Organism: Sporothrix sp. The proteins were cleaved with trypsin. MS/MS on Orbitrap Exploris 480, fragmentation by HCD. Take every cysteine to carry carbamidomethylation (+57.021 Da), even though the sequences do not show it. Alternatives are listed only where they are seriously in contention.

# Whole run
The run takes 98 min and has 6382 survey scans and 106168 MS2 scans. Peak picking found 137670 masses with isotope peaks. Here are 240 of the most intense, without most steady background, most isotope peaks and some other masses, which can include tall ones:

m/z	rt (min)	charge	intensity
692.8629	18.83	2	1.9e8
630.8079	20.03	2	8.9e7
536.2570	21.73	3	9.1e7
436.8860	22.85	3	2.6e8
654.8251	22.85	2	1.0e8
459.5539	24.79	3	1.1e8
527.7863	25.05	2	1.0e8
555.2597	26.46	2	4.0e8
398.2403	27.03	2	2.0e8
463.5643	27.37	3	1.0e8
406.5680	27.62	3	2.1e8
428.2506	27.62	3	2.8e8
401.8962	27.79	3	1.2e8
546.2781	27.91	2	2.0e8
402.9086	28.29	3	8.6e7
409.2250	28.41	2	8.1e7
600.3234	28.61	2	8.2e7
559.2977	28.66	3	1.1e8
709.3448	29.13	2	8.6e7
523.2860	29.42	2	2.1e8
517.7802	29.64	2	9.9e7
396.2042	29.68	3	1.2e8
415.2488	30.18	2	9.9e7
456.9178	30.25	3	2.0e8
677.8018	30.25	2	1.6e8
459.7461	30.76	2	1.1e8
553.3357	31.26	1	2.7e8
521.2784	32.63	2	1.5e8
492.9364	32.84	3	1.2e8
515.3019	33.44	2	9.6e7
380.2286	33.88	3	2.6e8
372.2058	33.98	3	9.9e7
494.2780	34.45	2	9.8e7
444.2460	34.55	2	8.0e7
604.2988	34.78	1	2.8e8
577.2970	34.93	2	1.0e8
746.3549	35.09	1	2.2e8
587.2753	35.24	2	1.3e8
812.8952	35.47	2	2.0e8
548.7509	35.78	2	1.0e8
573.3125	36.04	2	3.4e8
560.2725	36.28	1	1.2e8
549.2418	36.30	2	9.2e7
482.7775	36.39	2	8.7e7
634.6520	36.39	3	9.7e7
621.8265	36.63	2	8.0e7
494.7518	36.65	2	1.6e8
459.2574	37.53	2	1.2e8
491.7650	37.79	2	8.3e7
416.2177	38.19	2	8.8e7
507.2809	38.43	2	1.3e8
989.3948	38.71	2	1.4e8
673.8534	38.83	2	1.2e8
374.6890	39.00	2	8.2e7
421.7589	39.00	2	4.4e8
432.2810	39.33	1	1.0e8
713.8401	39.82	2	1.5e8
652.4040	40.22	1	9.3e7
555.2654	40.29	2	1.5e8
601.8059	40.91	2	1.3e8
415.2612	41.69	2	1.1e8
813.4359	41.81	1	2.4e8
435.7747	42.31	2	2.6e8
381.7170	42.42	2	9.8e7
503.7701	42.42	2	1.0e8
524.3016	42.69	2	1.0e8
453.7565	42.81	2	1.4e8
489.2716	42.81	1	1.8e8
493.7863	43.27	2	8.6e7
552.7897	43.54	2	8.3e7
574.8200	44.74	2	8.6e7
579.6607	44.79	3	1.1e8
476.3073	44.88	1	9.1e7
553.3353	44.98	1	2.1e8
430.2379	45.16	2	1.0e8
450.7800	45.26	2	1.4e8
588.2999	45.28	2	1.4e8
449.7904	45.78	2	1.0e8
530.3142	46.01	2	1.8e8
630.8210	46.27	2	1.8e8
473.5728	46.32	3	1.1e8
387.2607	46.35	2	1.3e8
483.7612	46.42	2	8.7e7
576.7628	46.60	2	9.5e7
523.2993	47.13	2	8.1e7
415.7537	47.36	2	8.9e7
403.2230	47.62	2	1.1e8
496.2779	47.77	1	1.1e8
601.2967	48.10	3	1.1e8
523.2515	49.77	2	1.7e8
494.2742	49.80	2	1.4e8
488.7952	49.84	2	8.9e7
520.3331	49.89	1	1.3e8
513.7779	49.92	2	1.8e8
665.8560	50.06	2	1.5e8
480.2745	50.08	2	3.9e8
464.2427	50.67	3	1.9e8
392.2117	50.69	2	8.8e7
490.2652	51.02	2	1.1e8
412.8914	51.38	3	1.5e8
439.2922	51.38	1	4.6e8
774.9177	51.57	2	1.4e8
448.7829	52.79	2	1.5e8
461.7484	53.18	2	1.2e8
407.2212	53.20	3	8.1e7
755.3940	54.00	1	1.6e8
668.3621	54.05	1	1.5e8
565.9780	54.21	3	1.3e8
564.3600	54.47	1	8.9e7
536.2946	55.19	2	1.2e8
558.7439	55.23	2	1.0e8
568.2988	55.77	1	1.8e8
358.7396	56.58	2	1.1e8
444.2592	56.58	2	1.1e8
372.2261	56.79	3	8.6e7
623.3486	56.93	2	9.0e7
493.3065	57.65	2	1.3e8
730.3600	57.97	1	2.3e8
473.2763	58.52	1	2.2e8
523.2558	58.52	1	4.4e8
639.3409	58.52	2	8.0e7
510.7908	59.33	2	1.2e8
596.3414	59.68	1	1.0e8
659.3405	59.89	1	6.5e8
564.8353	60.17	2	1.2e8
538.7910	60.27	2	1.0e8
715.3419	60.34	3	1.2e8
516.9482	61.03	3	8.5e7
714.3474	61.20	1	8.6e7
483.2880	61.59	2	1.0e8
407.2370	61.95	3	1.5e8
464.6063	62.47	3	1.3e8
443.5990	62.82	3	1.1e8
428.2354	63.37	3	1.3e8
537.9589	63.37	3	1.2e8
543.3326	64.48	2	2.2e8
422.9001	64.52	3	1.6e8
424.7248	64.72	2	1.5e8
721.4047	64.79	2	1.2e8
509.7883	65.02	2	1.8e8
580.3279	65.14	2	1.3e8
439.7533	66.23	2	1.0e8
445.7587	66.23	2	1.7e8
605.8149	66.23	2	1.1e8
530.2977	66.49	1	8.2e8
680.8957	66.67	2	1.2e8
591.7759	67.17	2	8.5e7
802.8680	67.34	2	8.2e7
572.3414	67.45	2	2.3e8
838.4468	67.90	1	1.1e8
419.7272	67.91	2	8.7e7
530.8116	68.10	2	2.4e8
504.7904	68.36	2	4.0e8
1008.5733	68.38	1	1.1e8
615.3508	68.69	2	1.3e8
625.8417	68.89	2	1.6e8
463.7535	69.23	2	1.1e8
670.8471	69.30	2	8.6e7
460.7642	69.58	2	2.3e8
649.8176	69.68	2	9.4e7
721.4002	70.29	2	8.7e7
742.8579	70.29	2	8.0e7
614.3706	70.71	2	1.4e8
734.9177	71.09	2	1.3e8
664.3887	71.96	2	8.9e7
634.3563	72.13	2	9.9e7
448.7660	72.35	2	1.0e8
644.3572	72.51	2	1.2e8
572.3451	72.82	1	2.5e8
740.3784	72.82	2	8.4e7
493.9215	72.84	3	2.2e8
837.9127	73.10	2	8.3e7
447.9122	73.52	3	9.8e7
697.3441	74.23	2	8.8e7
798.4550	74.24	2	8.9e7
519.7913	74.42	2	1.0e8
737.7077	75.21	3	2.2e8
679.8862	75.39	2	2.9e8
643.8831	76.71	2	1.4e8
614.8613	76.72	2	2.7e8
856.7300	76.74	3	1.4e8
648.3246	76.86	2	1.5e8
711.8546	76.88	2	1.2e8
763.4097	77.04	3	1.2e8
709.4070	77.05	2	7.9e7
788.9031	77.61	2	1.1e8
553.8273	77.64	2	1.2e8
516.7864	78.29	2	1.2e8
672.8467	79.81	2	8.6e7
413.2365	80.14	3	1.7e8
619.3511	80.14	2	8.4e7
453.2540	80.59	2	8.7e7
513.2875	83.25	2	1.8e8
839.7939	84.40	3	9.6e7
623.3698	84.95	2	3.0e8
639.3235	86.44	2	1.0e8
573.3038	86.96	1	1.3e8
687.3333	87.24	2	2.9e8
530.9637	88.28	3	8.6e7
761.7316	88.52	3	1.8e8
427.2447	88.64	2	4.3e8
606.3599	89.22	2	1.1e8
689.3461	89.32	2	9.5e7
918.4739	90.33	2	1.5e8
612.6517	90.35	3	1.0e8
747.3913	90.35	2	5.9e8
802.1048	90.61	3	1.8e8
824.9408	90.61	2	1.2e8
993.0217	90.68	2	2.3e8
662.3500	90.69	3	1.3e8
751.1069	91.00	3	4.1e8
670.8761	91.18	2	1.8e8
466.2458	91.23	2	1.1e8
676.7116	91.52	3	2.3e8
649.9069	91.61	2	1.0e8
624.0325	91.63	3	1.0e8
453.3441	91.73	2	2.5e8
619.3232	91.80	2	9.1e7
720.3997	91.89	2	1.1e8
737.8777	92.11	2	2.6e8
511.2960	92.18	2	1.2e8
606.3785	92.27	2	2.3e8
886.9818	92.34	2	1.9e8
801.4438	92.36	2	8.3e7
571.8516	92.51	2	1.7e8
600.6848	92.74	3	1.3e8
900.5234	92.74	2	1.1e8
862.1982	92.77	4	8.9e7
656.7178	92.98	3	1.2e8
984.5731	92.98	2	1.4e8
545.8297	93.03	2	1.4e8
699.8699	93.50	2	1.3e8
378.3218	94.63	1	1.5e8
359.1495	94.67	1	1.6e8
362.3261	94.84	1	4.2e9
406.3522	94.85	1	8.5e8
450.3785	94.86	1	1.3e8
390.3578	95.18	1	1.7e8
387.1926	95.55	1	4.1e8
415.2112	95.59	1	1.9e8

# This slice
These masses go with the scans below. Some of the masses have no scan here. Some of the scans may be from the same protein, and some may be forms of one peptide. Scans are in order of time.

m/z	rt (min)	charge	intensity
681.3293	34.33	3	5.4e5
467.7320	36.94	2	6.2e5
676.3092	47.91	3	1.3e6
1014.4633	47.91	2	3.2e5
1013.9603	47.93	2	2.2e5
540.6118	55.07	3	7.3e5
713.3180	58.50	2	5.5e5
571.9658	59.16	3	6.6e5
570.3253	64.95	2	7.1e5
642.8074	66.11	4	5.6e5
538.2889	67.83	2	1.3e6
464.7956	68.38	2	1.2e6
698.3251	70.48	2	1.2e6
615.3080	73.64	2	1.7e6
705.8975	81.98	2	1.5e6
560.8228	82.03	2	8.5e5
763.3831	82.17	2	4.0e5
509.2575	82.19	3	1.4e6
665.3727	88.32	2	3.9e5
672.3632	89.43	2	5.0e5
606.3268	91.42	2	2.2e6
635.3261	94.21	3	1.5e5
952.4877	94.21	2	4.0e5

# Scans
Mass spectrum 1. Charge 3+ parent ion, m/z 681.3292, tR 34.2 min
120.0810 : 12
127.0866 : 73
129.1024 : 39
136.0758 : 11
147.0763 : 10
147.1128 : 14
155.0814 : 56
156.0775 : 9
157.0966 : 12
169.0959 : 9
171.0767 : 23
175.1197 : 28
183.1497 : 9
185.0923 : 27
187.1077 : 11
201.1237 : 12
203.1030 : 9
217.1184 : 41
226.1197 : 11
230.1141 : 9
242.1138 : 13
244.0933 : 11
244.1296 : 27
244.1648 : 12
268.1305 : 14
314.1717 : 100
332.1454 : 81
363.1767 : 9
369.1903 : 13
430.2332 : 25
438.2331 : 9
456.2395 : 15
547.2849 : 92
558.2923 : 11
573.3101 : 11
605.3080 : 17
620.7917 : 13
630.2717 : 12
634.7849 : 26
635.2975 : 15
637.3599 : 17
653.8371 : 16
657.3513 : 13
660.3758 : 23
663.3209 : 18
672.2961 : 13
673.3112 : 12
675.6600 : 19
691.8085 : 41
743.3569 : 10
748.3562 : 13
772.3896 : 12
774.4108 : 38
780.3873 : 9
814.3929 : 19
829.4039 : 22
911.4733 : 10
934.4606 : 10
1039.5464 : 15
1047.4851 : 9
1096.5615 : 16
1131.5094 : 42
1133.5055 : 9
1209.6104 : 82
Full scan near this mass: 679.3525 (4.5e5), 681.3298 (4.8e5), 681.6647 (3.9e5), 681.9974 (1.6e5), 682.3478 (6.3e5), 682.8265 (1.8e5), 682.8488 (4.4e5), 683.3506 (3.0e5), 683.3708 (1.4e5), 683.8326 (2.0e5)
Assignment: RPDCTLATTDHNIPTSSR
Chance of being right: 99%
Lower-ranked matches: -
Source protein: 3-isopropylmalate dehydratase (LEU1, A0ABP0DQD8, Sporothrix epigloea)
Matched peaks: 175.1197 y1 | 547.2849 y5 | 660.3758 y6 | 774.4108 y7 | 911.4733 y8 | 456.2395 y8(2+) | 369.1903 b3 | 630.2717 b5 | 743.3569 b6 | 814.3929 b7 | 1131.5094 b10 | 634.7849 b11(2+) | 691.8085 b12(2+) | 748.3562 b13(2+) | 363.1767 b6-H2O(2+) | 675.6600 prec-NH3(3+)

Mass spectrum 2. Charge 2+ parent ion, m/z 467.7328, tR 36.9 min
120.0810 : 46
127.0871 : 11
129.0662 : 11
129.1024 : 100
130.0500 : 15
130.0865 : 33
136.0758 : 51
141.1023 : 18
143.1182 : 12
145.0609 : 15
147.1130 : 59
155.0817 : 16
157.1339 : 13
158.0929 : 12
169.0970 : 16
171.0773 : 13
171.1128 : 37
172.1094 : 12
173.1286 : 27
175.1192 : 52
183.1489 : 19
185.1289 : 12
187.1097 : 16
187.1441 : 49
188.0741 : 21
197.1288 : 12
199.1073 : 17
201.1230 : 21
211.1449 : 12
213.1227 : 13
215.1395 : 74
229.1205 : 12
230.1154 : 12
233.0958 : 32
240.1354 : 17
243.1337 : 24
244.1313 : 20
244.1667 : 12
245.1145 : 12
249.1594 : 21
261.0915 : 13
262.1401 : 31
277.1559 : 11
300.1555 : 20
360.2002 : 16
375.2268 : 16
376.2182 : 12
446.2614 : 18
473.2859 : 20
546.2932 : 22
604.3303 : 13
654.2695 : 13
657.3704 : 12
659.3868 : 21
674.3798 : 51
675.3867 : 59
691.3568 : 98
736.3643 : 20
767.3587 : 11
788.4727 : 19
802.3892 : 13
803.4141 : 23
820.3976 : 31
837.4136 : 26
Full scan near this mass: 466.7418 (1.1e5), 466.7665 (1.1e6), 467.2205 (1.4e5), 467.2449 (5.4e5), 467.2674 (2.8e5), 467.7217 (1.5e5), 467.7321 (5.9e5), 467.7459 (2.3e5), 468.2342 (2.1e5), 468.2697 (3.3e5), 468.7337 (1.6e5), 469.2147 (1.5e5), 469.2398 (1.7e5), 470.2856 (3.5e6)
Assignment: MEDIAIDK
Chance of being right: 99%
Lower-ranked matches: -
Source protein: a variant or close relative of 3-isopropylmalate dehydratase (LEU1, A0ABP0DQD8, Sporothrix epigloea)
Matched peaks: 147.1130 y1 | 262.1401 y2 | 375.2268 y3 | 446.2614 y4 | 674.3798 y6 | 803.4141 y7 | 261.0915 b2 | 129.1024 y1-H2O | 130.0865 y1-NH3 | 244.1313 y2-H2O | 245.1145 y2-NH3 | 233.0958 a2

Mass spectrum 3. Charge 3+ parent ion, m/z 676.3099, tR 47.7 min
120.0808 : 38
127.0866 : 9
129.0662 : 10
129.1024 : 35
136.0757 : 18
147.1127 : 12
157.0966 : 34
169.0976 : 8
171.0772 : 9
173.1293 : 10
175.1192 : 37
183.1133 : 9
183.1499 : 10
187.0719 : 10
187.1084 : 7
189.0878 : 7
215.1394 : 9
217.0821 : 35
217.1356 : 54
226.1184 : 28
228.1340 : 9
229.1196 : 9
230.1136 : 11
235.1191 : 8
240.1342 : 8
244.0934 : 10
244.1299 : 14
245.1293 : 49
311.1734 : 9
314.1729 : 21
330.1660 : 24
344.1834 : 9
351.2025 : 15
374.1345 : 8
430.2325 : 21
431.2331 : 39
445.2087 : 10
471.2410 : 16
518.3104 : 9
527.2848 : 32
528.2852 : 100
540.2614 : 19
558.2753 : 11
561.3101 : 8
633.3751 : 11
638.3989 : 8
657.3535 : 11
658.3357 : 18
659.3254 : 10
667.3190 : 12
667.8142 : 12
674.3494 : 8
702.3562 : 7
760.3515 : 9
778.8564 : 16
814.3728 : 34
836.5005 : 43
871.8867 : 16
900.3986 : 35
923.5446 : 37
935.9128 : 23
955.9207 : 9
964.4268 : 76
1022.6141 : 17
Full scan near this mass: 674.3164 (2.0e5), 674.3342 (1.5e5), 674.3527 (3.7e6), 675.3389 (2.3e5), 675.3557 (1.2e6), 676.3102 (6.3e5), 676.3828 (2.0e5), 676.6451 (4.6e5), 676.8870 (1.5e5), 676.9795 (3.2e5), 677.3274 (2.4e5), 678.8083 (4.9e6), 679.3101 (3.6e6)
Assignment: VGAGDASQFDRYPEETER
Chance of being right: 99%
Lower-ranked matches: -
Source protein: cAMP-dependent protein kinase (TPK2_1, A0ABP0BW09, Sporothrix eucalyptigena)
Matched peaks: 175.1192 y1 | 760.3515 y6 | 540.2614 y8(2+) | 778.8564 y12(2+) | 814.3728 y13(2+) | 871.8867 y14(2+) | 900.3986 y15(2+) | 935.9128 y16(2+) | 964.4268 y17(2+) | 157.0966 b2 | 228.1340 b3 | 955.9207 y17-NH3(2+) | 129.1024 a2 | 244.0934 internal-AGD | 120.0808 imm F | 136.0757 imm Y

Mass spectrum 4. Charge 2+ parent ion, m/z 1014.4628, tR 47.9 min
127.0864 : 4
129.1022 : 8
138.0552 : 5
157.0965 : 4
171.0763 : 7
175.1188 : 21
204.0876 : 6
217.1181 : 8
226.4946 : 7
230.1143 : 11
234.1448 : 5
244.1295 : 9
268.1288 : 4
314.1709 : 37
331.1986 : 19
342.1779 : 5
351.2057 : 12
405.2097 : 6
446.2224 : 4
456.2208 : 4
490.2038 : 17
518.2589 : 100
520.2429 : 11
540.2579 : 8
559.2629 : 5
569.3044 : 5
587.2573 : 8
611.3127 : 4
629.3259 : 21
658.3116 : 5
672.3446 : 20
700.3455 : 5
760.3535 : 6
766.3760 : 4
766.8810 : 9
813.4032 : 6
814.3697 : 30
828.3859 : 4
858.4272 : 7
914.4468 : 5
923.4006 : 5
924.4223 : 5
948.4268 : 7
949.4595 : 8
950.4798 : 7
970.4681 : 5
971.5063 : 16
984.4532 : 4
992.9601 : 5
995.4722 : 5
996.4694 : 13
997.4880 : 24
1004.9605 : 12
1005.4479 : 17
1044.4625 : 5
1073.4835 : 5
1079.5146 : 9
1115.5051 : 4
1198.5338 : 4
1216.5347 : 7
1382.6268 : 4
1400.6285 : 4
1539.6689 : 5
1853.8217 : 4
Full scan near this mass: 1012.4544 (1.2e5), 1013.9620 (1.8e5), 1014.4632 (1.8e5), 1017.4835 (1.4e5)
Assignment: VGAGDASQFDRYPEETER selected as M+1
Chance of being right: 90%
Lower-ranked matches: -
Source protein: cAMP-dependent protein kinase (TPK2_1, A0ABP0BW09, Sporothrix eucalyptigena)
Matched peaks: 175.1188 y1 | 405.2097 y3 | 760.3535 y6 | 923.4006 y7 | 1079.5146 y8 | 814.3697 y13(2+) | 157.0965 b2 | 1539.6689 y12-NH3 | 1853.8217 y16-NH3 | 129.1022 a2 | 1004.9605 prec-H2O(2+) | 1005.4479 prec-NH3(2+)

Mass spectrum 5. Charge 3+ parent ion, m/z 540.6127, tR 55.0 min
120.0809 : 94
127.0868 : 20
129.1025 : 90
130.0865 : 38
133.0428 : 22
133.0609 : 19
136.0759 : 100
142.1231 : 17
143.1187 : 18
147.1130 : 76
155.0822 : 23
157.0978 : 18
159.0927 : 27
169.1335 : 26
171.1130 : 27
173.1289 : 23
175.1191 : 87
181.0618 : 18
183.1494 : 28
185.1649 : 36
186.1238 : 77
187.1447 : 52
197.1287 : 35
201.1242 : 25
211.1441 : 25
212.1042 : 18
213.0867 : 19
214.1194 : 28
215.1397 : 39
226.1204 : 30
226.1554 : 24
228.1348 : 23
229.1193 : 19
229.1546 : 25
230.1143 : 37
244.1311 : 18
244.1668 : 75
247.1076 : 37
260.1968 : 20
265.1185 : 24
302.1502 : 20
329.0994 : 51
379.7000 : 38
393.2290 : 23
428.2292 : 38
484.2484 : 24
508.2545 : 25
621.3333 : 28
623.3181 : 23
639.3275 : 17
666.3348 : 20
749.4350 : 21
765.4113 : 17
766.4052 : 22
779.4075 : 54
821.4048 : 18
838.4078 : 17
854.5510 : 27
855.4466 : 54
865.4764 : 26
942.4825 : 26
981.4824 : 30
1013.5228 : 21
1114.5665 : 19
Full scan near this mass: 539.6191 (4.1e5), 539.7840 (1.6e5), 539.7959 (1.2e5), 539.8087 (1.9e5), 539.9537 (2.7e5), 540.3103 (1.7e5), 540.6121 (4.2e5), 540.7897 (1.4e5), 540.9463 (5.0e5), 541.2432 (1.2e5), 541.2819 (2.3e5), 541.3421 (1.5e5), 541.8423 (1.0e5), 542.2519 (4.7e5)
Assignment: LTQYTASPHIDAFR
Chance of being right: 99%
Lower-ranked matches: -
Source protein: 3-isopropylmalate dehydratase (LEU1, A0ABP0DQD8, Sporothrix epigloea)
Matched peaks: 175.1191 y1 | 393.2290 y3 | 508.2545 y4 | 621.3333 y5 | 379.7000 y6(2+) | 855.4466 y7 | 428.2292 y7(2+) | 942.4825 y8 | 1013.5228 y9 | 1114.5665 y10 | 639.3275 y11(2+) | 215.1397 b2 | 197.1287 b2-H2O | 981.4824 b9-H2O | 187.1447 a2 | 120.0809 imm F | 136.0759 imm Y

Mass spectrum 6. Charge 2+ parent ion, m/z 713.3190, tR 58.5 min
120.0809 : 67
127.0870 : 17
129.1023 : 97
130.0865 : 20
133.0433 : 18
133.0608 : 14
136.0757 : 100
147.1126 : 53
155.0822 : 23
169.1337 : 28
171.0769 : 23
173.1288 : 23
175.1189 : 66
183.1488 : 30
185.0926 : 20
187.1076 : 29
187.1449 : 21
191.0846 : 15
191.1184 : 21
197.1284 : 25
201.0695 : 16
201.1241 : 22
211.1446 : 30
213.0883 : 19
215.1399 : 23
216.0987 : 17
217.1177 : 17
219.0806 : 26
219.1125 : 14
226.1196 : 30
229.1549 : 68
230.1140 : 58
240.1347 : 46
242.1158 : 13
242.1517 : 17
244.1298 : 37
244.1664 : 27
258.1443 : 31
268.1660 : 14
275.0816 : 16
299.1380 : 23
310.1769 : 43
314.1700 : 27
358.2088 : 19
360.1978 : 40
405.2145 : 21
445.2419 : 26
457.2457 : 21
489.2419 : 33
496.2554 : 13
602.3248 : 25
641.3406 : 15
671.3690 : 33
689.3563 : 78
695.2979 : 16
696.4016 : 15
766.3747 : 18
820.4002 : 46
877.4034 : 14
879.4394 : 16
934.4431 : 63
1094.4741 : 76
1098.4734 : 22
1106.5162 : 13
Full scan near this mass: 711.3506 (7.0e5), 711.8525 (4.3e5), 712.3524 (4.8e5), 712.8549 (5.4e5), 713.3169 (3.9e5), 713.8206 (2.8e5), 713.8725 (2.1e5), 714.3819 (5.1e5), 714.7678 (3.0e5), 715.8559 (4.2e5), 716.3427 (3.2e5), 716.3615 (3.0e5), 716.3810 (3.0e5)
Assignment: MSICNMSIEGGAR
Chance of being right: 99%
Lower-ranked matches: -
Source protein: 3-isopropylmalate dehydratase (LEU1, A0ABP0DQD8, Sporothrix epigloea)
Matched peaks: 175.1189 y1 | 360.1978 y4 | 489.2419 y5 | 602.3248 y6 | 689.3563 y7 | 820.4002 y8 | 934.4431 y9 | 1094.4741 y10 | 219.0806 b2 | 201.0695 b2-H2O | 191.0846 a2 | 133.0433 imm C(cam)

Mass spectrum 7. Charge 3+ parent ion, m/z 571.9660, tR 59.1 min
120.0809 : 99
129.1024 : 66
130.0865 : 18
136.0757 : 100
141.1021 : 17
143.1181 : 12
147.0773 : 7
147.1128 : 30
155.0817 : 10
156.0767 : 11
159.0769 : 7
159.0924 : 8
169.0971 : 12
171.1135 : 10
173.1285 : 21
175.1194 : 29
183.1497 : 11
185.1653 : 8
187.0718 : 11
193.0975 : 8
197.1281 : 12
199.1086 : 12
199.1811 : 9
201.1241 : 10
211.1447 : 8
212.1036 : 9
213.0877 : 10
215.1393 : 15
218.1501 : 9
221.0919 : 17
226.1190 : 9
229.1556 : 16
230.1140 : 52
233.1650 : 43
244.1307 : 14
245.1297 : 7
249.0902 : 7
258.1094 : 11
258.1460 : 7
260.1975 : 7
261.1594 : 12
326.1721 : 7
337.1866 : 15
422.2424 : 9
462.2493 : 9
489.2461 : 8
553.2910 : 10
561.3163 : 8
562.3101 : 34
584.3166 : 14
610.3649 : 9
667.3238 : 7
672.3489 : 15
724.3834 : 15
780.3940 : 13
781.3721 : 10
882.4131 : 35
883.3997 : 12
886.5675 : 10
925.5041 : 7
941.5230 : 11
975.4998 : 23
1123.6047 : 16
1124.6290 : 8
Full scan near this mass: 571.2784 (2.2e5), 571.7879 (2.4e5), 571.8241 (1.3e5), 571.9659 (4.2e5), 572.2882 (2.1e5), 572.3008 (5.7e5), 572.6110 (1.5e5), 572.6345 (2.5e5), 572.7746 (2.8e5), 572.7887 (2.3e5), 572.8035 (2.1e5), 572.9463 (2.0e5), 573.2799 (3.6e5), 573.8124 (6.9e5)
Assignment: YGEAGLPTDTVHVNIK
Chance of being right: 90%
Lower-ranked matches: -
Source protein: glutamate synthase (NADH) (GLT1, A0ABP0AWD4, Sporothrix eucalyptigena)
Matched peaks: 147.1128 y1 | 260.1975 y2 | 610.3649 y5 | 925.5041 y8 | 1123.6047 y10 | 562.3101 y10(2+) | 221.0919 b2 | 129.1024 y1-H2O | 130.0865 y1-NH3 | 193.0975 a2 | 258.1094 internal-GEA | 136.0757 imm Y

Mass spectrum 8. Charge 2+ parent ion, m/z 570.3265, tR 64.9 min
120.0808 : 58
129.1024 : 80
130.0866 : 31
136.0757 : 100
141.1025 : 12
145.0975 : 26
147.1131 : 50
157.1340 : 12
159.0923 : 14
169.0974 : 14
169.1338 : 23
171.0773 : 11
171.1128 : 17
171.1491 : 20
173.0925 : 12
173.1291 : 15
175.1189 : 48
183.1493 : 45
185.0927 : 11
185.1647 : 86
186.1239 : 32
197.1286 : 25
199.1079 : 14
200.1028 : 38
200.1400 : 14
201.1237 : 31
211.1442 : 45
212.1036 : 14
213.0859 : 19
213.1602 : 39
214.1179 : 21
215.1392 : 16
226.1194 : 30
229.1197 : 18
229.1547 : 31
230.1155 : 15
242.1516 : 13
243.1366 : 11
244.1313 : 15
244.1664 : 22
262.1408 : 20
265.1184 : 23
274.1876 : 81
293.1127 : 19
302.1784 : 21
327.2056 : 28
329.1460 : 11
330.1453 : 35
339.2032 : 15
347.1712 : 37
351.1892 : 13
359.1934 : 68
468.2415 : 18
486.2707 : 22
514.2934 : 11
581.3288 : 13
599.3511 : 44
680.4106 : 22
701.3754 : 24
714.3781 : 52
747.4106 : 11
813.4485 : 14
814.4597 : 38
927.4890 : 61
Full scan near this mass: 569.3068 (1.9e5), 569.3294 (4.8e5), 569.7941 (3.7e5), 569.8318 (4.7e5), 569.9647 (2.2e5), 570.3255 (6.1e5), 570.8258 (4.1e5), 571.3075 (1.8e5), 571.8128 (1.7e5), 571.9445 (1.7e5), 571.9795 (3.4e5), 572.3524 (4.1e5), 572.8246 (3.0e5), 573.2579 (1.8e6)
Assignment: LVNVDLPDVR
Chance of being right: 99%
Lower-ranked matches: -
Source protein: I-AAA protease yme1 (YME1, A0ABP0CTB4, Sporothrix eucalyptigena)
Matched peaks: 175.1189 y1 | 274.1876 y2 | 486.2707 y4 | 599.3511 y5 | 714.3781 y6 | 813.4485 y7 | 927.4890 y8 | 213.1602 b2 | 327.2056 b3 | 185.1647 a2 | 329.1460 internal-NVD

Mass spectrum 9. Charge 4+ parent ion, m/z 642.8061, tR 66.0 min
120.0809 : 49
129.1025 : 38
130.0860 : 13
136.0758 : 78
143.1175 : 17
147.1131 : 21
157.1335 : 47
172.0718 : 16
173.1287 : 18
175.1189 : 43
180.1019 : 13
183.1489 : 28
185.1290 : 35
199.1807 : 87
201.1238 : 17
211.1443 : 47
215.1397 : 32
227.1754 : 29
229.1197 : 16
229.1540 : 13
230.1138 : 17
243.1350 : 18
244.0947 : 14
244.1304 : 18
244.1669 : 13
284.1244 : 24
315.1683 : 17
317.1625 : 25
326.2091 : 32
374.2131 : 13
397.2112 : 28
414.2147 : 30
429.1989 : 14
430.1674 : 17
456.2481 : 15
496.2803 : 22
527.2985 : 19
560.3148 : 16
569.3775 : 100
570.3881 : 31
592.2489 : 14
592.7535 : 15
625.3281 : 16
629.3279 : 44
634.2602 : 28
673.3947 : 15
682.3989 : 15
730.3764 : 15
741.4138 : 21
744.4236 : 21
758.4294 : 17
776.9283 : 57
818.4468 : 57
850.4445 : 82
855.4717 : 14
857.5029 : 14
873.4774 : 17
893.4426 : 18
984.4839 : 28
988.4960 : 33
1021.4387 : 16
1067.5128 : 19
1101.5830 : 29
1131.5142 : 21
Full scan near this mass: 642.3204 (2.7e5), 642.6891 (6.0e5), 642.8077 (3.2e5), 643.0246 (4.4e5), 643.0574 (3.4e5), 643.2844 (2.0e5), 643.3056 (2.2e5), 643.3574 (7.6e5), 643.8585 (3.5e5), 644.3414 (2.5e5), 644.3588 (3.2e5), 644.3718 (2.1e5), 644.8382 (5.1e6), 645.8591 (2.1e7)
Assignment: no peptide assigned

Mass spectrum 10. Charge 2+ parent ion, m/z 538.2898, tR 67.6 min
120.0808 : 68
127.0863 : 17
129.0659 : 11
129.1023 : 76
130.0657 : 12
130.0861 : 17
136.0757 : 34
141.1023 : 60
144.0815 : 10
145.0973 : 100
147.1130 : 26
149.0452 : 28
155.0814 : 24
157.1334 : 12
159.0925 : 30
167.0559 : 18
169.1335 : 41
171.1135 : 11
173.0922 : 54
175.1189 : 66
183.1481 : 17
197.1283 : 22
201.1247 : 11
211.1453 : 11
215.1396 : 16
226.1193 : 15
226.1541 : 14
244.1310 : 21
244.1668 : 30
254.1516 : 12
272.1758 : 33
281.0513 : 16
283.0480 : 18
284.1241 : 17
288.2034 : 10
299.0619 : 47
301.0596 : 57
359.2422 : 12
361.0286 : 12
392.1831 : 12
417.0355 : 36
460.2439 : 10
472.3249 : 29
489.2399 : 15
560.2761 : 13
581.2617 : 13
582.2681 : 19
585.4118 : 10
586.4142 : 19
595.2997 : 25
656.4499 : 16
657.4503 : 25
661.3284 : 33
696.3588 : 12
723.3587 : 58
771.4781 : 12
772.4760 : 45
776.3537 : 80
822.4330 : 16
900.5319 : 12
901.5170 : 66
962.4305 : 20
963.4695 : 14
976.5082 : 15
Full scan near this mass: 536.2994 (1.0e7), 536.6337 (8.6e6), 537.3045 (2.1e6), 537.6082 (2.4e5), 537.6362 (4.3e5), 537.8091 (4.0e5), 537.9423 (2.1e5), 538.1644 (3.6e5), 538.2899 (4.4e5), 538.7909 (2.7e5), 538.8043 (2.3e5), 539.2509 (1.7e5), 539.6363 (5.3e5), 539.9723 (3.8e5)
Assignment: VGPVQFWSR
Chance of being right: 99%
Lower-ranked matches: -
Source protein: I-AAA protease yme1 (YME1, A0ABP0CTB4, Sporothrix eucalyptigena)
Matched peaks: 175.1189 y1 | 595.2997 y4 | 723.3587 y5 | 822.4330 y6 | 460.2439 y7(2+) | 976.5082 y8 | 254.1516 b3 | 129.1023 a2 | 226.1541 a3 | 120.0808 imm F | 159.0925 imm W

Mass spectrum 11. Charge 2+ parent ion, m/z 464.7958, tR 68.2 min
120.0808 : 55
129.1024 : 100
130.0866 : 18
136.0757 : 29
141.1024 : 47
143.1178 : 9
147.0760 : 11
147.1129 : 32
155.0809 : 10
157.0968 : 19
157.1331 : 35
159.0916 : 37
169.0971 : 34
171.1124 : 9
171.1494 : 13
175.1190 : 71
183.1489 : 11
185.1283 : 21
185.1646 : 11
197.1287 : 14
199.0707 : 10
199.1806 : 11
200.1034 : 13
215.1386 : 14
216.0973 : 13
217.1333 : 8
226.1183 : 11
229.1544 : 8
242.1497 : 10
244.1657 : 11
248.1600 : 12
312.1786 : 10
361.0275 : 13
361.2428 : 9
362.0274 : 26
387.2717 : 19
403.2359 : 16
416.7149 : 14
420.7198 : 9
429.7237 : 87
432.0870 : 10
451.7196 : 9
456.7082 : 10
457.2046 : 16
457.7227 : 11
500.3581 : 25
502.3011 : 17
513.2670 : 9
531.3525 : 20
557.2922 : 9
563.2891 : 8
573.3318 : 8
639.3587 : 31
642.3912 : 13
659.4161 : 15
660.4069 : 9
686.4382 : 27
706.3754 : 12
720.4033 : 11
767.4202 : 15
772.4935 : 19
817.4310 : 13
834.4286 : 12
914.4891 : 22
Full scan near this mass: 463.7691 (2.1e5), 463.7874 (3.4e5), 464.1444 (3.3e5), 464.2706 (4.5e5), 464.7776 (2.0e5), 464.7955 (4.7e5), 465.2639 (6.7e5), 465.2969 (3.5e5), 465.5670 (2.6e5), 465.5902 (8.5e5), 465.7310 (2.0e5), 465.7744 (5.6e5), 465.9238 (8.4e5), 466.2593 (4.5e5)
Assignment: GVLQGLLTK
Chance of being right: 90%
Lower-ranked matches: -
Source protein: Chloride channel protein (GEF2, A0ABP0C0F4, Sporothrix eucalyptigena)
Matched peaks: 147.1129 y1 | 248.1600 y2 | 361.2428 y3 | 531.3525 y5 | 659.4161 y6 | 772.4935 y7 | 157.0968 b2 | 130.0866 y1-NH3 | 229.1544 y4-NH3(2+) | 642.3912 y6-NH3 | 129.1024 a2

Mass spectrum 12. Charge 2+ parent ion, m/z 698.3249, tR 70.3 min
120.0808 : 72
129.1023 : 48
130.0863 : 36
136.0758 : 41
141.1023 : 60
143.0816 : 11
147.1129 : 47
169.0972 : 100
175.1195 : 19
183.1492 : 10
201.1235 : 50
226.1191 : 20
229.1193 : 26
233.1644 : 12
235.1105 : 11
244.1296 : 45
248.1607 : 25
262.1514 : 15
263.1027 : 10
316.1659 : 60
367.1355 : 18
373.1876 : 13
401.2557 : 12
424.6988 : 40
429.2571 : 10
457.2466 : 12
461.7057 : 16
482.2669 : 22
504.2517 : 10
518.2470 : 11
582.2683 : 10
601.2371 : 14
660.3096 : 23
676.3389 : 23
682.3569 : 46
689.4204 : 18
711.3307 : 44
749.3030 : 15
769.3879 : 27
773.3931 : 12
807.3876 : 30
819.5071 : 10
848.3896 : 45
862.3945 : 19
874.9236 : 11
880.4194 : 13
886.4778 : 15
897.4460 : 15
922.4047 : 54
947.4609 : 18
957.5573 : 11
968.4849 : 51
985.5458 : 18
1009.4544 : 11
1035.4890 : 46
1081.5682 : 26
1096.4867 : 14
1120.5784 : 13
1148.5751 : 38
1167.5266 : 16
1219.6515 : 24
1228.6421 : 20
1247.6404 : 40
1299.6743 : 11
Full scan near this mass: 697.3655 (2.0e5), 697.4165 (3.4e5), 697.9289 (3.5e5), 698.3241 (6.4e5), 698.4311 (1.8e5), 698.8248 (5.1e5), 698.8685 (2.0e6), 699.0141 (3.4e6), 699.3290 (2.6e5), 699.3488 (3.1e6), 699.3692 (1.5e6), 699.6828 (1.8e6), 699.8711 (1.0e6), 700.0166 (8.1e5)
Assignment: DIASFIQEDDSR
Chance of being right: 99%
Lower-ranked matches: -
Source protein: 3-isopropylmalate dehydratase (LEU1, A0ABP0DQD8, Sporothrix epigloea)
Matched peaks: 175.1195 y1 | 262.1514 y2 | 749.3030 y6 | 862.3945 y7 | 1009.4544 y8 | 1096.4867 y9 | 1167.5266 y10 | 229.1193 b2 | 201.1235 a2 | 120.0808 imm F
Probable second peptide in the scan: FDYRPQDLIVHGGDYATK, charge 3, m/z 699.01; its peaks: 147.1129 y1 | 248.1607 y2 | 263.1027 b2 | 582.2683 b4 | 711.3307 y7 | 848.3896 y8 | 922.4047 b7 | 947.4609 y9 | 1035.4890 b8 | 1148.5751 b9 | 1247.6404 b10

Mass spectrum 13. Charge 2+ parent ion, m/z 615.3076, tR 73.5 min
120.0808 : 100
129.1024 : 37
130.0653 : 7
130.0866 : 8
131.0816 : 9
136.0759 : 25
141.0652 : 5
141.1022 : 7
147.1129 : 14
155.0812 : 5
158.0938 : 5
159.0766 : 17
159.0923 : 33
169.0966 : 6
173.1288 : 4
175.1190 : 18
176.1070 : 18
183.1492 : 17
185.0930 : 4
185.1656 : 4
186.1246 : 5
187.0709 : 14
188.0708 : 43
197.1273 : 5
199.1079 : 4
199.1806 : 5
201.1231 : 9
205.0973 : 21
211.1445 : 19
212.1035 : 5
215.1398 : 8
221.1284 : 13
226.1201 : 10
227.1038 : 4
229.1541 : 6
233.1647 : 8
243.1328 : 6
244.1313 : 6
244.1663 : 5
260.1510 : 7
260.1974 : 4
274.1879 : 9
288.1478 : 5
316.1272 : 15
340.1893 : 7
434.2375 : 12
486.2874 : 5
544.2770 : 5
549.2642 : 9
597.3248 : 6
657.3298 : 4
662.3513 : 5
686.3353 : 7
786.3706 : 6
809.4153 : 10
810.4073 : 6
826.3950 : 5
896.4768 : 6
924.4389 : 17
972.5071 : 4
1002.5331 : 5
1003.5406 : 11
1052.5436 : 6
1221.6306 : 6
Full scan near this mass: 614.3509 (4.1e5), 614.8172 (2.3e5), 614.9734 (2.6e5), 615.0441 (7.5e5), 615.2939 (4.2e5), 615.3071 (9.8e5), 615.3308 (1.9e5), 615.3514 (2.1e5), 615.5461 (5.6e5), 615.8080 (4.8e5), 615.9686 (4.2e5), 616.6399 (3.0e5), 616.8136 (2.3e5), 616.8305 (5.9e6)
Assignment: GEELKEPLEW
Chance of being right: 70%
Lower-ranked matches: -
Source protein: 3-isopropylmalate dehydratase (LEU1, A0ABP0DQD8, Sporothrix epigloea), if the peptide is right
Matched peaks: 205.0973 y1 | 544.2770 y4 | 187.0709 b2 | 686.3353 b6 | 896.4768 b8 | 316.1272 y2-H2O | 159.0766 a2 | 159.0923 imm W
Probable second peptide in the scan: FTDGFM[Oxidation]IHSGQPAKDFIDSATR, charge 4, m/z 615.04; its peaks: 175.1190 y1 | 434.2375 y4 | 549.2642 y5 | 662.3513 y6 | 809.4153 y7 | 924.4389 y8 | 1052.5436 y9

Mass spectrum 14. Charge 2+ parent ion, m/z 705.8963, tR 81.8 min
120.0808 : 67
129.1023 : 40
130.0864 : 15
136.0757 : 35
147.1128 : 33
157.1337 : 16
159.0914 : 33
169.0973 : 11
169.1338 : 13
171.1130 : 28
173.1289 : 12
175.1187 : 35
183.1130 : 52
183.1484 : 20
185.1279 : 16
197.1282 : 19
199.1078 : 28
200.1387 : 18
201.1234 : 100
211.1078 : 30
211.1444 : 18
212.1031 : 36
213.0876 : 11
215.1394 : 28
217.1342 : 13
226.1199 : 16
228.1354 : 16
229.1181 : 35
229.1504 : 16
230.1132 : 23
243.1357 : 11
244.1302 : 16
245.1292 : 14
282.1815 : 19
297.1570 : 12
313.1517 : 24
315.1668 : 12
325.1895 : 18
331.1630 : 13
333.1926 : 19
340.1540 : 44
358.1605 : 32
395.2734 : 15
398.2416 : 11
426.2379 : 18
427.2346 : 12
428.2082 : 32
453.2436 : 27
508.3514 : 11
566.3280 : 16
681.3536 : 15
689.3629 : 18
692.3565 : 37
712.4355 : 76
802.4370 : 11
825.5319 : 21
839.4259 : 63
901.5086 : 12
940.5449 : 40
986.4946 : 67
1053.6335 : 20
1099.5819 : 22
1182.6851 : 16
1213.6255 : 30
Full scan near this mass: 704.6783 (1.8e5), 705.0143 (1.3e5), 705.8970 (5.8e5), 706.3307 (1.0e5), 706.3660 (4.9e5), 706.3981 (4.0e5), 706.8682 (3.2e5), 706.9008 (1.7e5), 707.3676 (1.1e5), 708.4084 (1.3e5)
Assignment: EVEIDLPNQLIK
Chance of being right: 99%
Lower-ranked matches: -
Source protein: 3-isopropylmalate dehydratase (LEU1, A0ABP0DQD8, Sporothrix epigloea)
Matched peaks: 147.1128 y1 | 712.4355 y6 | 940.5449 y8 | 1053.6335 y9 | 1182.6851 y10 | 229.1181 b2 | 358.1605 b3 | 129.1023 y1-H2O | 130.0864 y1-NH3 | 211.1078 b2-H2O | 340.1540 b3-H2O | 201.1234 a2 | 325.1895 internal-LPN | 453.2436 internal-LPNQ | 566.3280 internal-PNQLI

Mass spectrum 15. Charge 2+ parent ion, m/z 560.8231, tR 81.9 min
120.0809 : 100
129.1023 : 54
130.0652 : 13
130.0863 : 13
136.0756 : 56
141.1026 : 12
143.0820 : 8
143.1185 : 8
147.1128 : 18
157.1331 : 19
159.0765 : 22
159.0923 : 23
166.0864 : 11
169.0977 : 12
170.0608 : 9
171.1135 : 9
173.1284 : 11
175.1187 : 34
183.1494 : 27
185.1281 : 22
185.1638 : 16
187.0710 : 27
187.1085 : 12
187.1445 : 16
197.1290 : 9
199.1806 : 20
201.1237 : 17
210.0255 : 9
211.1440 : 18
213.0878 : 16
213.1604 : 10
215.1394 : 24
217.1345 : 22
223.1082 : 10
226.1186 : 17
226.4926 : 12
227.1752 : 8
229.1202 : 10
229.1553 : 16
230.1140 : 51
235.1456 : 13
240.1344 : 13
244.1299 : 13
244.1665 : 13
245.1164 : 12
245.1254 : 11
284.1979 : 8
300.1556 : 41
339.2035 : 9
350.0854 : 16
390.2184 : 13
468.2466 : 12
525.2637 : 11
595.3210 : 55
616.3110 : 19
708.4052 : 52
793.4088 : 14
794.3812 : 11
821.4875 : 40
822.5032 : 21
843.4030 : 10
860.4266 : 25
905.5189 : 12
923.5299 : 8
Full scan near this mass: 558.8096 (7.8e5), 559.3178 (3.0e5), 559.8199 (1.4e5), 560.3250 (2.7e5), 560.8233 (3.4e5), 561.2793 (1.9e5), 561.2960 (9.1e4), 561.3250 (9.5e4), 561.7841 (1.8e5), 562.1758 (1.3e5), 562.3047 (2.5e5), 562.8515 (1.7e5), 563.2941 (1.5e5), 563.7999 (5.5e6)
Assignment: DAILLGYISR
Chance of being right: 99%
Lower-ranked matches: -
Source protein: Chloride channel protein (GEF2, A0ABP0C0F4, Sporothrix eucalyptigena)
Matched peaks: 175.1187 y1 | 595.3210 y5 | 708.4052 y6 | 821.4875 y7 | 187.0710 b2 | 300.1556 b3 | 245.1254 y2-NH3 | 159.0765 a2 | 284.1979 internal-LLG | 136.0756 imm Y

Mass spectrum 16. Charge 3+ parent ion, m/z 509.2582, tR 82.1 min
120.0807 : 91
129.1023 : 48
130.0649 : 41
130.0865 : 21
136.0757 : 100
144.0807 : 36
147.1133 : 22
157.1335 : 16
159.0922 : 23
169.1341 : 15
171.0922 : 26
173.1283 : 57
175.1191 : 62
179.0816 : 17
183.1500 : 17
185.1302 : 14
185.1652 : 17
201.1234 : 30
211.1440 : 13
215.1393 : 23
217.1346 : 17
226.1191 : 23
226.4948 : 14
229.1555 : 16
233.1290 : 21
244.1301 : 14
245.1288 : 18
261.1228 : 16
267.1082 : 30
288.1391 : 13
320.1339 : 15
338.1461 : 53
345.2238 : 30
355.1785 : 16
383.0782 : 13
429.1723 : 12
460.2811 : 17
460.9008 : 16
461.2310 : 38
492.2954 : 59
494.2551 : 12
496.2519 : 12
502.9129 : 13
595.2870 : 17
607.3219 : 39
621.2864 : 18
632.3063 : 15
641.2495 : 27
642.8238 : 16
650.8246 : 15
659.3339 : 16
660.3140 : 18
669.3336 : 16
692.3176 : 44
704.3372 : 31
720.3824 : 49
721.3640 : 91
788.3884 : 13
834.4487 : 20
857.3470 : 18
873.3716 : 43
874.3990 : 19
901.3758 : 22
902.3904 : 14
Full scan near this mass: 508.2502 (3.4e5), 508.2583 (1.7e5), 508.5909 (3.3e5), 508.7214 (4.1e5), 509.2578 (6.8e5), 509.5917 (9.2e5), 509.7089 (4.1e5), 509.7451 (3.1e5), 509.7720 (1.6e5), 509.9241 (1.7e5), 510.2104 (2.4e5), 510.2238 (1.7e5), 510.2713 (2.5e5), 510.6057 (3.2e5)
Assignment: EHAPWALNDFGIR
Chance of being right: 99%
Lower-ranked matches: -
Source protein: 3-isopropylmalate dehydratase (LEU1, A0ABP0DQD8, Sporothrix epigloea)
Matched peaks: 175.1191 y1 | 345.2238 y3 | 492.2954 y4 | 607.3219 y5 | 721.3640 y6 | 834.4487 y7 | 267.1082 b2 | 338.1461 b3 | 621.2864 b5 | 692.3176 b6 | 704.3372 y6-NH3 | 320.1339 b3-H2O | 355.1785 internal-APW | 120.0807 imm F | 159.0922 imm W

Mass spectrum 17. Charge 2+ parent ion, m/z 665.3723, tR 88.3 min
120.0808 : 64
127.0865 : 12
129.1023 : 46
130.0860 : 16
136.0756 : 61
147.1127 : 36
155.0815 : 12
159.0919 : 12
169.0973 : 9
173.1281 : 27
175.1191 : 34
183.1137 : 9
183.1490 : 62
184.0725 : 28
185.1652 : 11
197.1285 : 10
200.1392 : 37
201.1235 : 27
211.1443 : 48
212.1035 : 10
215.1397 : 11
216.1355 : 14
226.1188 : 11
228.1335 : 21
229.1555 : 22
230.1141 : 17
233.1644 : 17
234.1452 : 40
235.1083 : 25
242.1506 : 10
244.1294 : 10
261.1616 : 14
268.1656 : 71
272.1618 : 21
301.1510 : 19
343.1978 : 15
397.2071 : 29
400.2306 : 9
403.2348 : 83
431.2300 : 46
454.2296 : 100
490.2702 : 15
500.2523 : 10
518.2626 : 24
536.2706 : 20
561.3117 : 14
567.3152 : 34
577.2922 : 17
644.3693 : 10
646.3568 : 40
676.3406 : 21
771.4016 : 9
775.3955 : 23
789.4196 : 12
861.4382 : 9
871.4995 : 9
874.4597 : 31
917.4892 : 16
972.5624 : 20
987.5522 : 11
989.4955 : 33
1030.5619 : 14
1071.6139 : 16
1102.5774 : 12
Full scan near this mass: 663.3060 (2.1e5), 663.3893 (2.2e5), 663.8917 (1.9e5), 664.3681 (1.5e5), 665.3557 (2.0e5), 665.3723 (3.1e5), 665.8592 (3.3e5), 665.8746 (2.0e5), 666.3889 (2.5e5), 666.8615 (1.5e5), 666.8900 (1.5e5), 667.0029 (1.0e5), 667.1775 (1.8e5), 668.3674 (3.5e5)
Assignment: SLAAIVVETAEAR
Chance of being right: 90%
Lower-ranked matches: -
Source protein: glutamate synthase (NADH) (GLT1, A0ABP0AWD4, Sporothrix eucalyptigena)
Matched peaks: 175.1191 y1 | 775.3955 y7 | 874.4597 y8 | 987.5522 y9 | 201.1235 b2 | 272.1618 b3 | 343.1978 b4 | 183.1137 b2-H2O | 173.1281 a2

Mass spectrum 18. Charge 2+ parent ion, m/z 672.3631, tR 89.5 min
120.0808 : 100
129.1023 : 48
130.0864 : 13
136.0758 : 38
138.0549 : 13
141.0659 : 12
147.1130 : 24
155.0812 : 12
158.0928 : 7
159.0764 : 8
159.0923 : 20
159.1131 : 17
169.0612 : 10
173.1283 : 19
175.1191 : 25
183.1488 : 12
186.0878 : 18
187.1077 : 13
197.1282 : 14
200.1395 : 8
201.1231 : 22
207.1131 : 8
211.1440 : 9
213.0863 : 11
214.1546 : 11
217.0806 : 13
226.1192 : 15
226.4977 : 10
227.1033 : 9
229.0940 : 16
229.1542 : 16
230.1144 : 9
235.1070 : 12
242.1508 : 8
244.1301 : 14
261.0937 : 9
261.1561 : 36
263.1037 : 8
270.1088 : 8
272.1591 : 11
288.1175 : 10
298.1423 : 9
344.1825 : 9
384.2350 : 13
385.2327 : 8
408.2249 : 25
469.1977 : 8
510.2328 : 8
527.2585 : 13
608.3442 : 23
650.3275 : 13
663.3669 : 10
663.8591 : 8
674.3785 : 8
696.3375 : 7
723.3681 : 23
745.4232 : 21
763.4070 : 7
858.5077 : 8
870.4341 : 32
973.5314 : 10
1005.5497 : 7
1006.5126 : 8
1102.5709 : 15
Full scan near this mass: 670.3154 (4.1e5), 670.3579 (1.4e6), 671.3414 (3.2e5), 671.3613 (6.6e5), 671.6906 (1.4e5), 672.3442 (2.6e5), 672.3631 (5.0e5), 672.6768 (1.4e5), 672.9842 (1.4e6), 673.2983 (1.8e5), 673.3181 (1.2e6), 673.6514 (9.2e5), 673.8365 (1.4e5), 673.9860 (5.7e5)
Assignment: QLEDIAESLGLR
Chance of being right: 99%
Lower-ranked matches: -
Source protein: glutamate synthase (NADH) (GLT1, A0ABP0AWD4, Sporothrix eucalyptigena)
Matched peaks: 175.1191 y1 | 674.3785 y6 | 745.4232 y7 | 858.5077 y8 | 973.5314 y9 | 1102.5709 y10 | 242.1508 b2 | 158.0928 y1-NH3 | 469.1977 b4-NH3 | 214.1546 a2 | 663.3669 prec-H2O(2+) | 663.8591 prec-NH3(2+)

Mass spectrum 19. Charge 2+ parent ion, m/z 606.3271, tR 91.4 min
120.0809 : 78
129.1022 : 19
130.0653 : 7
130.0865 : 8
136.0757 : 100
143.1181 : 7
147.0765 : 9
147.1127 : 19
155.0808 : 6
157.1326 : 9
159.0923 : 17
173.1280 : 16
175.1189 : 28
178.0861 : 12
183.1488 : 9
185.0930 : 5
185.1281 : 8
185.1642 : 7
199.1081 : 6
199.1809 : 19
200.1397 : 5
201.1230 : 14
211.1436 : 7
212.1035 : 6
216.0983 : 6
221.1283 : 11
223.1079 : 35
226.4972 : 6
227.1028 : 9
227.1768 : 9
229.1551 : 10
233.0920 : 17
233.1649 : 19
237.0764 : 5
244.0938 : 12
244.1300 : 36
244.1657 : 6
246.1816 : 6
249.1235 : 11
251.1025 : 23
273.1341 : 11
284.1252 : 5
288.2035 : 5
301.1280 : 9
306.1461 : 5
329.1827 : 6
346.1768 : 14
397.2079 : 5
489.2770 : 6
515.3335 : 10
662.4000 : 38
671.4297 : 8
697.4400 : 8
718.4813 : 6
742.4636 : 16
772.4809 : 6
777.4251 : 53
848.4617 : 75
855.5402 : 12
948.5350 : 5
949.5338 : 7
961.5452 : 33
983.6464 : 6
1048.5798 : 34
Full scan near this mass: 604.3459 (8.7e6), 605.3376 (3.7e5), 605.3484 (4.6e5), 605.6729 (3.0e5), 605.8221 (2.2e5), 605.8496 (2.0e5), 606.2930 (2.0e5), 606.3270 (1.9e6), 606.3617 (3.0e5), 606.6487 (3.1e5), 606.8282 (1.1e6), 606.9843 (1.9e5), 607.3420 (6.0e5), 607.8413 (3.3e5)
Assignment: YSLADFNILR
Chance of being right: 99%
Lower-ranked matches: -
Source protein: cAMP-dependent protein kinase (TPK2_1, A0ABP0BW09, Sporothrix eucalyptigena)
Matched peaks: 175.1189 y1 | 288.2035 y2 | 515.3335 y4 | 662.4000 y5 | 777.4251 y6 | 848.4617 y7 | 961.5452 y8 | 1048.5798 y9 | 251.1025 b2 | 233.0920 b2-H2O | 346.1768 b3-H2O | 223.1079 a2 | 157.1326 internal-LA-CO | 173.1280 internal-SL-CO | 185.1281 internal-LA | 199.1809 internal-IL-CO | 201.1230 internal-SL | 227.1768 internal-IL | 120.0809 imm F | 136.0757 imm Y

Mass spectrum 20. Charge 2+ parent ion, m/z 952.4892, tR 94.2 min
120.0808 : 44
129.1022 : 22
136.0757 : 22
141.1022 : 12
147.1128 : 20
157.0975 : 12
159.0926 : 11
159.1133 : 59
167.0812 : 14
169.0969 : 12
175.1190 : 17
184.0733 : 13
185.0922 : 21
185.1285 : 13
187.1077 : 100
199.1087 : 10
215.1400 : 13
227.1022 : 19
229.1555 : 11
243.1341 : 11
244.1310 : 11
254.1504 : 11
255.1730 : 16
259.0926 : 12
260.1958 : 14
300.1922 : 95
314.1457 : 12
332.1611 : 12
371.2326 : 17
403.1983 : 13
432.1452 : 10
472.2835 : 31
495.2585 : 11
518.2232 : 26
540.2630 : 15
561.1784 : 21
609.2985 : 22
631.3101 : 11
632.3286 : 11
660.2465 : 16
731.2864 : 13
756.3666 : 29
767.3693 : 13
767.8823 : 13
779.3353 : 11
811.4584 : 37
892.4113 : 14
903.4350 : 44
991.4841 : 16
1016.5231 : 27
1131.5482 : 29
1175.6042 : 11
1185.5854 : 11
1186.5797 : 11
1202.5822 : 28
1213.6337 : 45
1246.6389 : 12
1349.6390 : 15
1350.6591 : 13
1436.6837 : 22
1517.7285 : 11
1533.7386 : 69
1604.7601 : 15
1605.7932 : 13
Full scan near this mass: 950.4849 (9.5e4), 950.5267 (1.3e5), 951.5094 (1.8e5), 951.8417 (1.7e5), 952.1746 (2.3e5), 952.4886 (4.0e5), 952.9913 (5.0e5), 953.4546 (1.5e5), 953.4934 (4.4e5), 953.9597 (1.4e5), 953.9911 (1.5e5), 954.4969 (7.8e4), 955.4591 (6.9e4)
Assignment: SVIAPSFADIFFNNSFK
Chance of being right: 99%
Lower-ranked matches: -
Source protein: 3-isopropylmalate dehydratase (LEU1, A0ABP0DQD8, Sporothrix epigloea)
Matched peaks: 147.1128 y1 | 495.2585 y4 | 609.2985 y5 | 756.3666 y6 | 903.4350 y7 | 1016.5231 y8 | 1131.5482 y9 | 1202.5822 y10 | 1436.6837 y12 | 1533.7386 y13 | 767.3693 y13(2+) | 1604.7601 y14 | 187.1077 b2 | 300.1922 b3 | 371.2326 b4 | 129.1022 y1-H2O | 169.0969 b2-H2O | 159.1133 a2 | 157.0975 internal-PS-CO | 167.0812 internal-PS-H2O | 185.0922 internal-PS | 185.1285 internal-IA | 332.1611 internal-PSF | 403.1983 internal-APSF | 518.2232 internal-PSFAD | 631.3101 internal-PSFADI | 120.0808 imm F

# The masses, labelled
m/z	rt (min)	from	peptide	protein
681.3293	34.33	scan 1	RPDCTLATTDHNIPTSSR	LEU1
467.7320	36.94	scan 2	MEDIAIDK	a variant or close relative of LEU1
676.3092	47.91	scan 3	VGAGDASQFDRYPEETER	cAMP-dependent protein kinase (A0ABP0BW09)
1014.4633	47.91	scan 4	VGAGDASQFDRYPEETER selected as M+1	cAMP-dependent protein kinase (A0ABP0BW09)
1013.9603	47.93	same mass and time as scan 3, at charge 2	VGAGDASQFDRYPEETER	cAMP-dependent protein kinase (A0ABP0BW09)
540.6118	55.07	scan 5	LTQYTASPHIDAFR	LEU1
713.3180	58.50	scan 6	MSICNMSIEGGAR	LEU1
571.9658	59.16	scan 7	YGEAGLPTDTVHVNIK	GLT1
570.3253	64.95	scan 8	LVNVDLPDVR	YME1
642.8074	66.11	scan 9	unassigned	-
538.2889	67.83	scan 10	VGPVQFWSR	YME1
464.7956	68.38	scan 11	GVLQGLLTK	GEF2
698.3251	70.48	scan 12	DIASFIQEDDSR	LEU1
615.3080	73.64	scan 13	GEELKEPLEW (uncertain)	LEU1, if the peptide is right
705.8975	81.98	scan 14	EVEIDLPNQLIK	LEU1
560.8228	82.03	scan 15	DAILLGYISR	GEF2
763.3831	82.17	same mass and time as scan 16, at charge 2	EHAPWALNDFGIR	LEU1
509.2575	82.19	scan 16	EHAPWALNDFGIR	LEU1
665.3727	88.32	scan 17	SLAAIVVETAEAR	GLT1
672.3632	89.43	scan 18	QLEDIAESLGLR	GLT1
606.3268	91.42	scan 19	YSLADFNILR	cAMP-dependent protein kinase (A0ABP0BW09)
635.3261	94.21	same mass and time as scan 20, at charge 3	SVIAPSFADIFFNNSFK	LEU1
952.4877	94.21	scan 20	SVIAPSFADIFFNNSFK	LEU1

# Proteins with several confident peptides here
- Scans 1, 2, 5, 6, 12, 14, 16 and 20: 8 peptides of 3-isopropylmalate dehydratase (LEU1, A0ABP0DQD8, Sporothrix epigloea) or of its close relatives. Scan 13 may belong here too.
- Scans 3, 4 and 19: 2 peptides of cAMP-dependent protein kinase (TPK2_1, A0ABP0BW09, Sporothrix eucalyptigena). These scans cover residues 122-131 and 405-422 of its 430 residues.
- Scans 7, 17 and 18: 3 peptides of glutamate synthase (NADH) (GLT1, A0ABP0AWD4, Sporothrix eucalyptigena). These scans cover residues 146-157, 715-727 and 1341-1356 of its 2117 residues.
- Scans 8 and 10: 2 peptides of I-AAA protease yme1 (YME1, A0ABP0CTB4, Sporothrix eucalyptigena). These scans cover residues 565-574 and 763-771 of its 883 residues.
- Scans 11 and 15: 2 peptides of Chloride channel protein (GEF2, A0ABP0C0F4, Sporothrix eucalyptigena). These scans cover residues 803-812 and 890-898 of its 966 residues.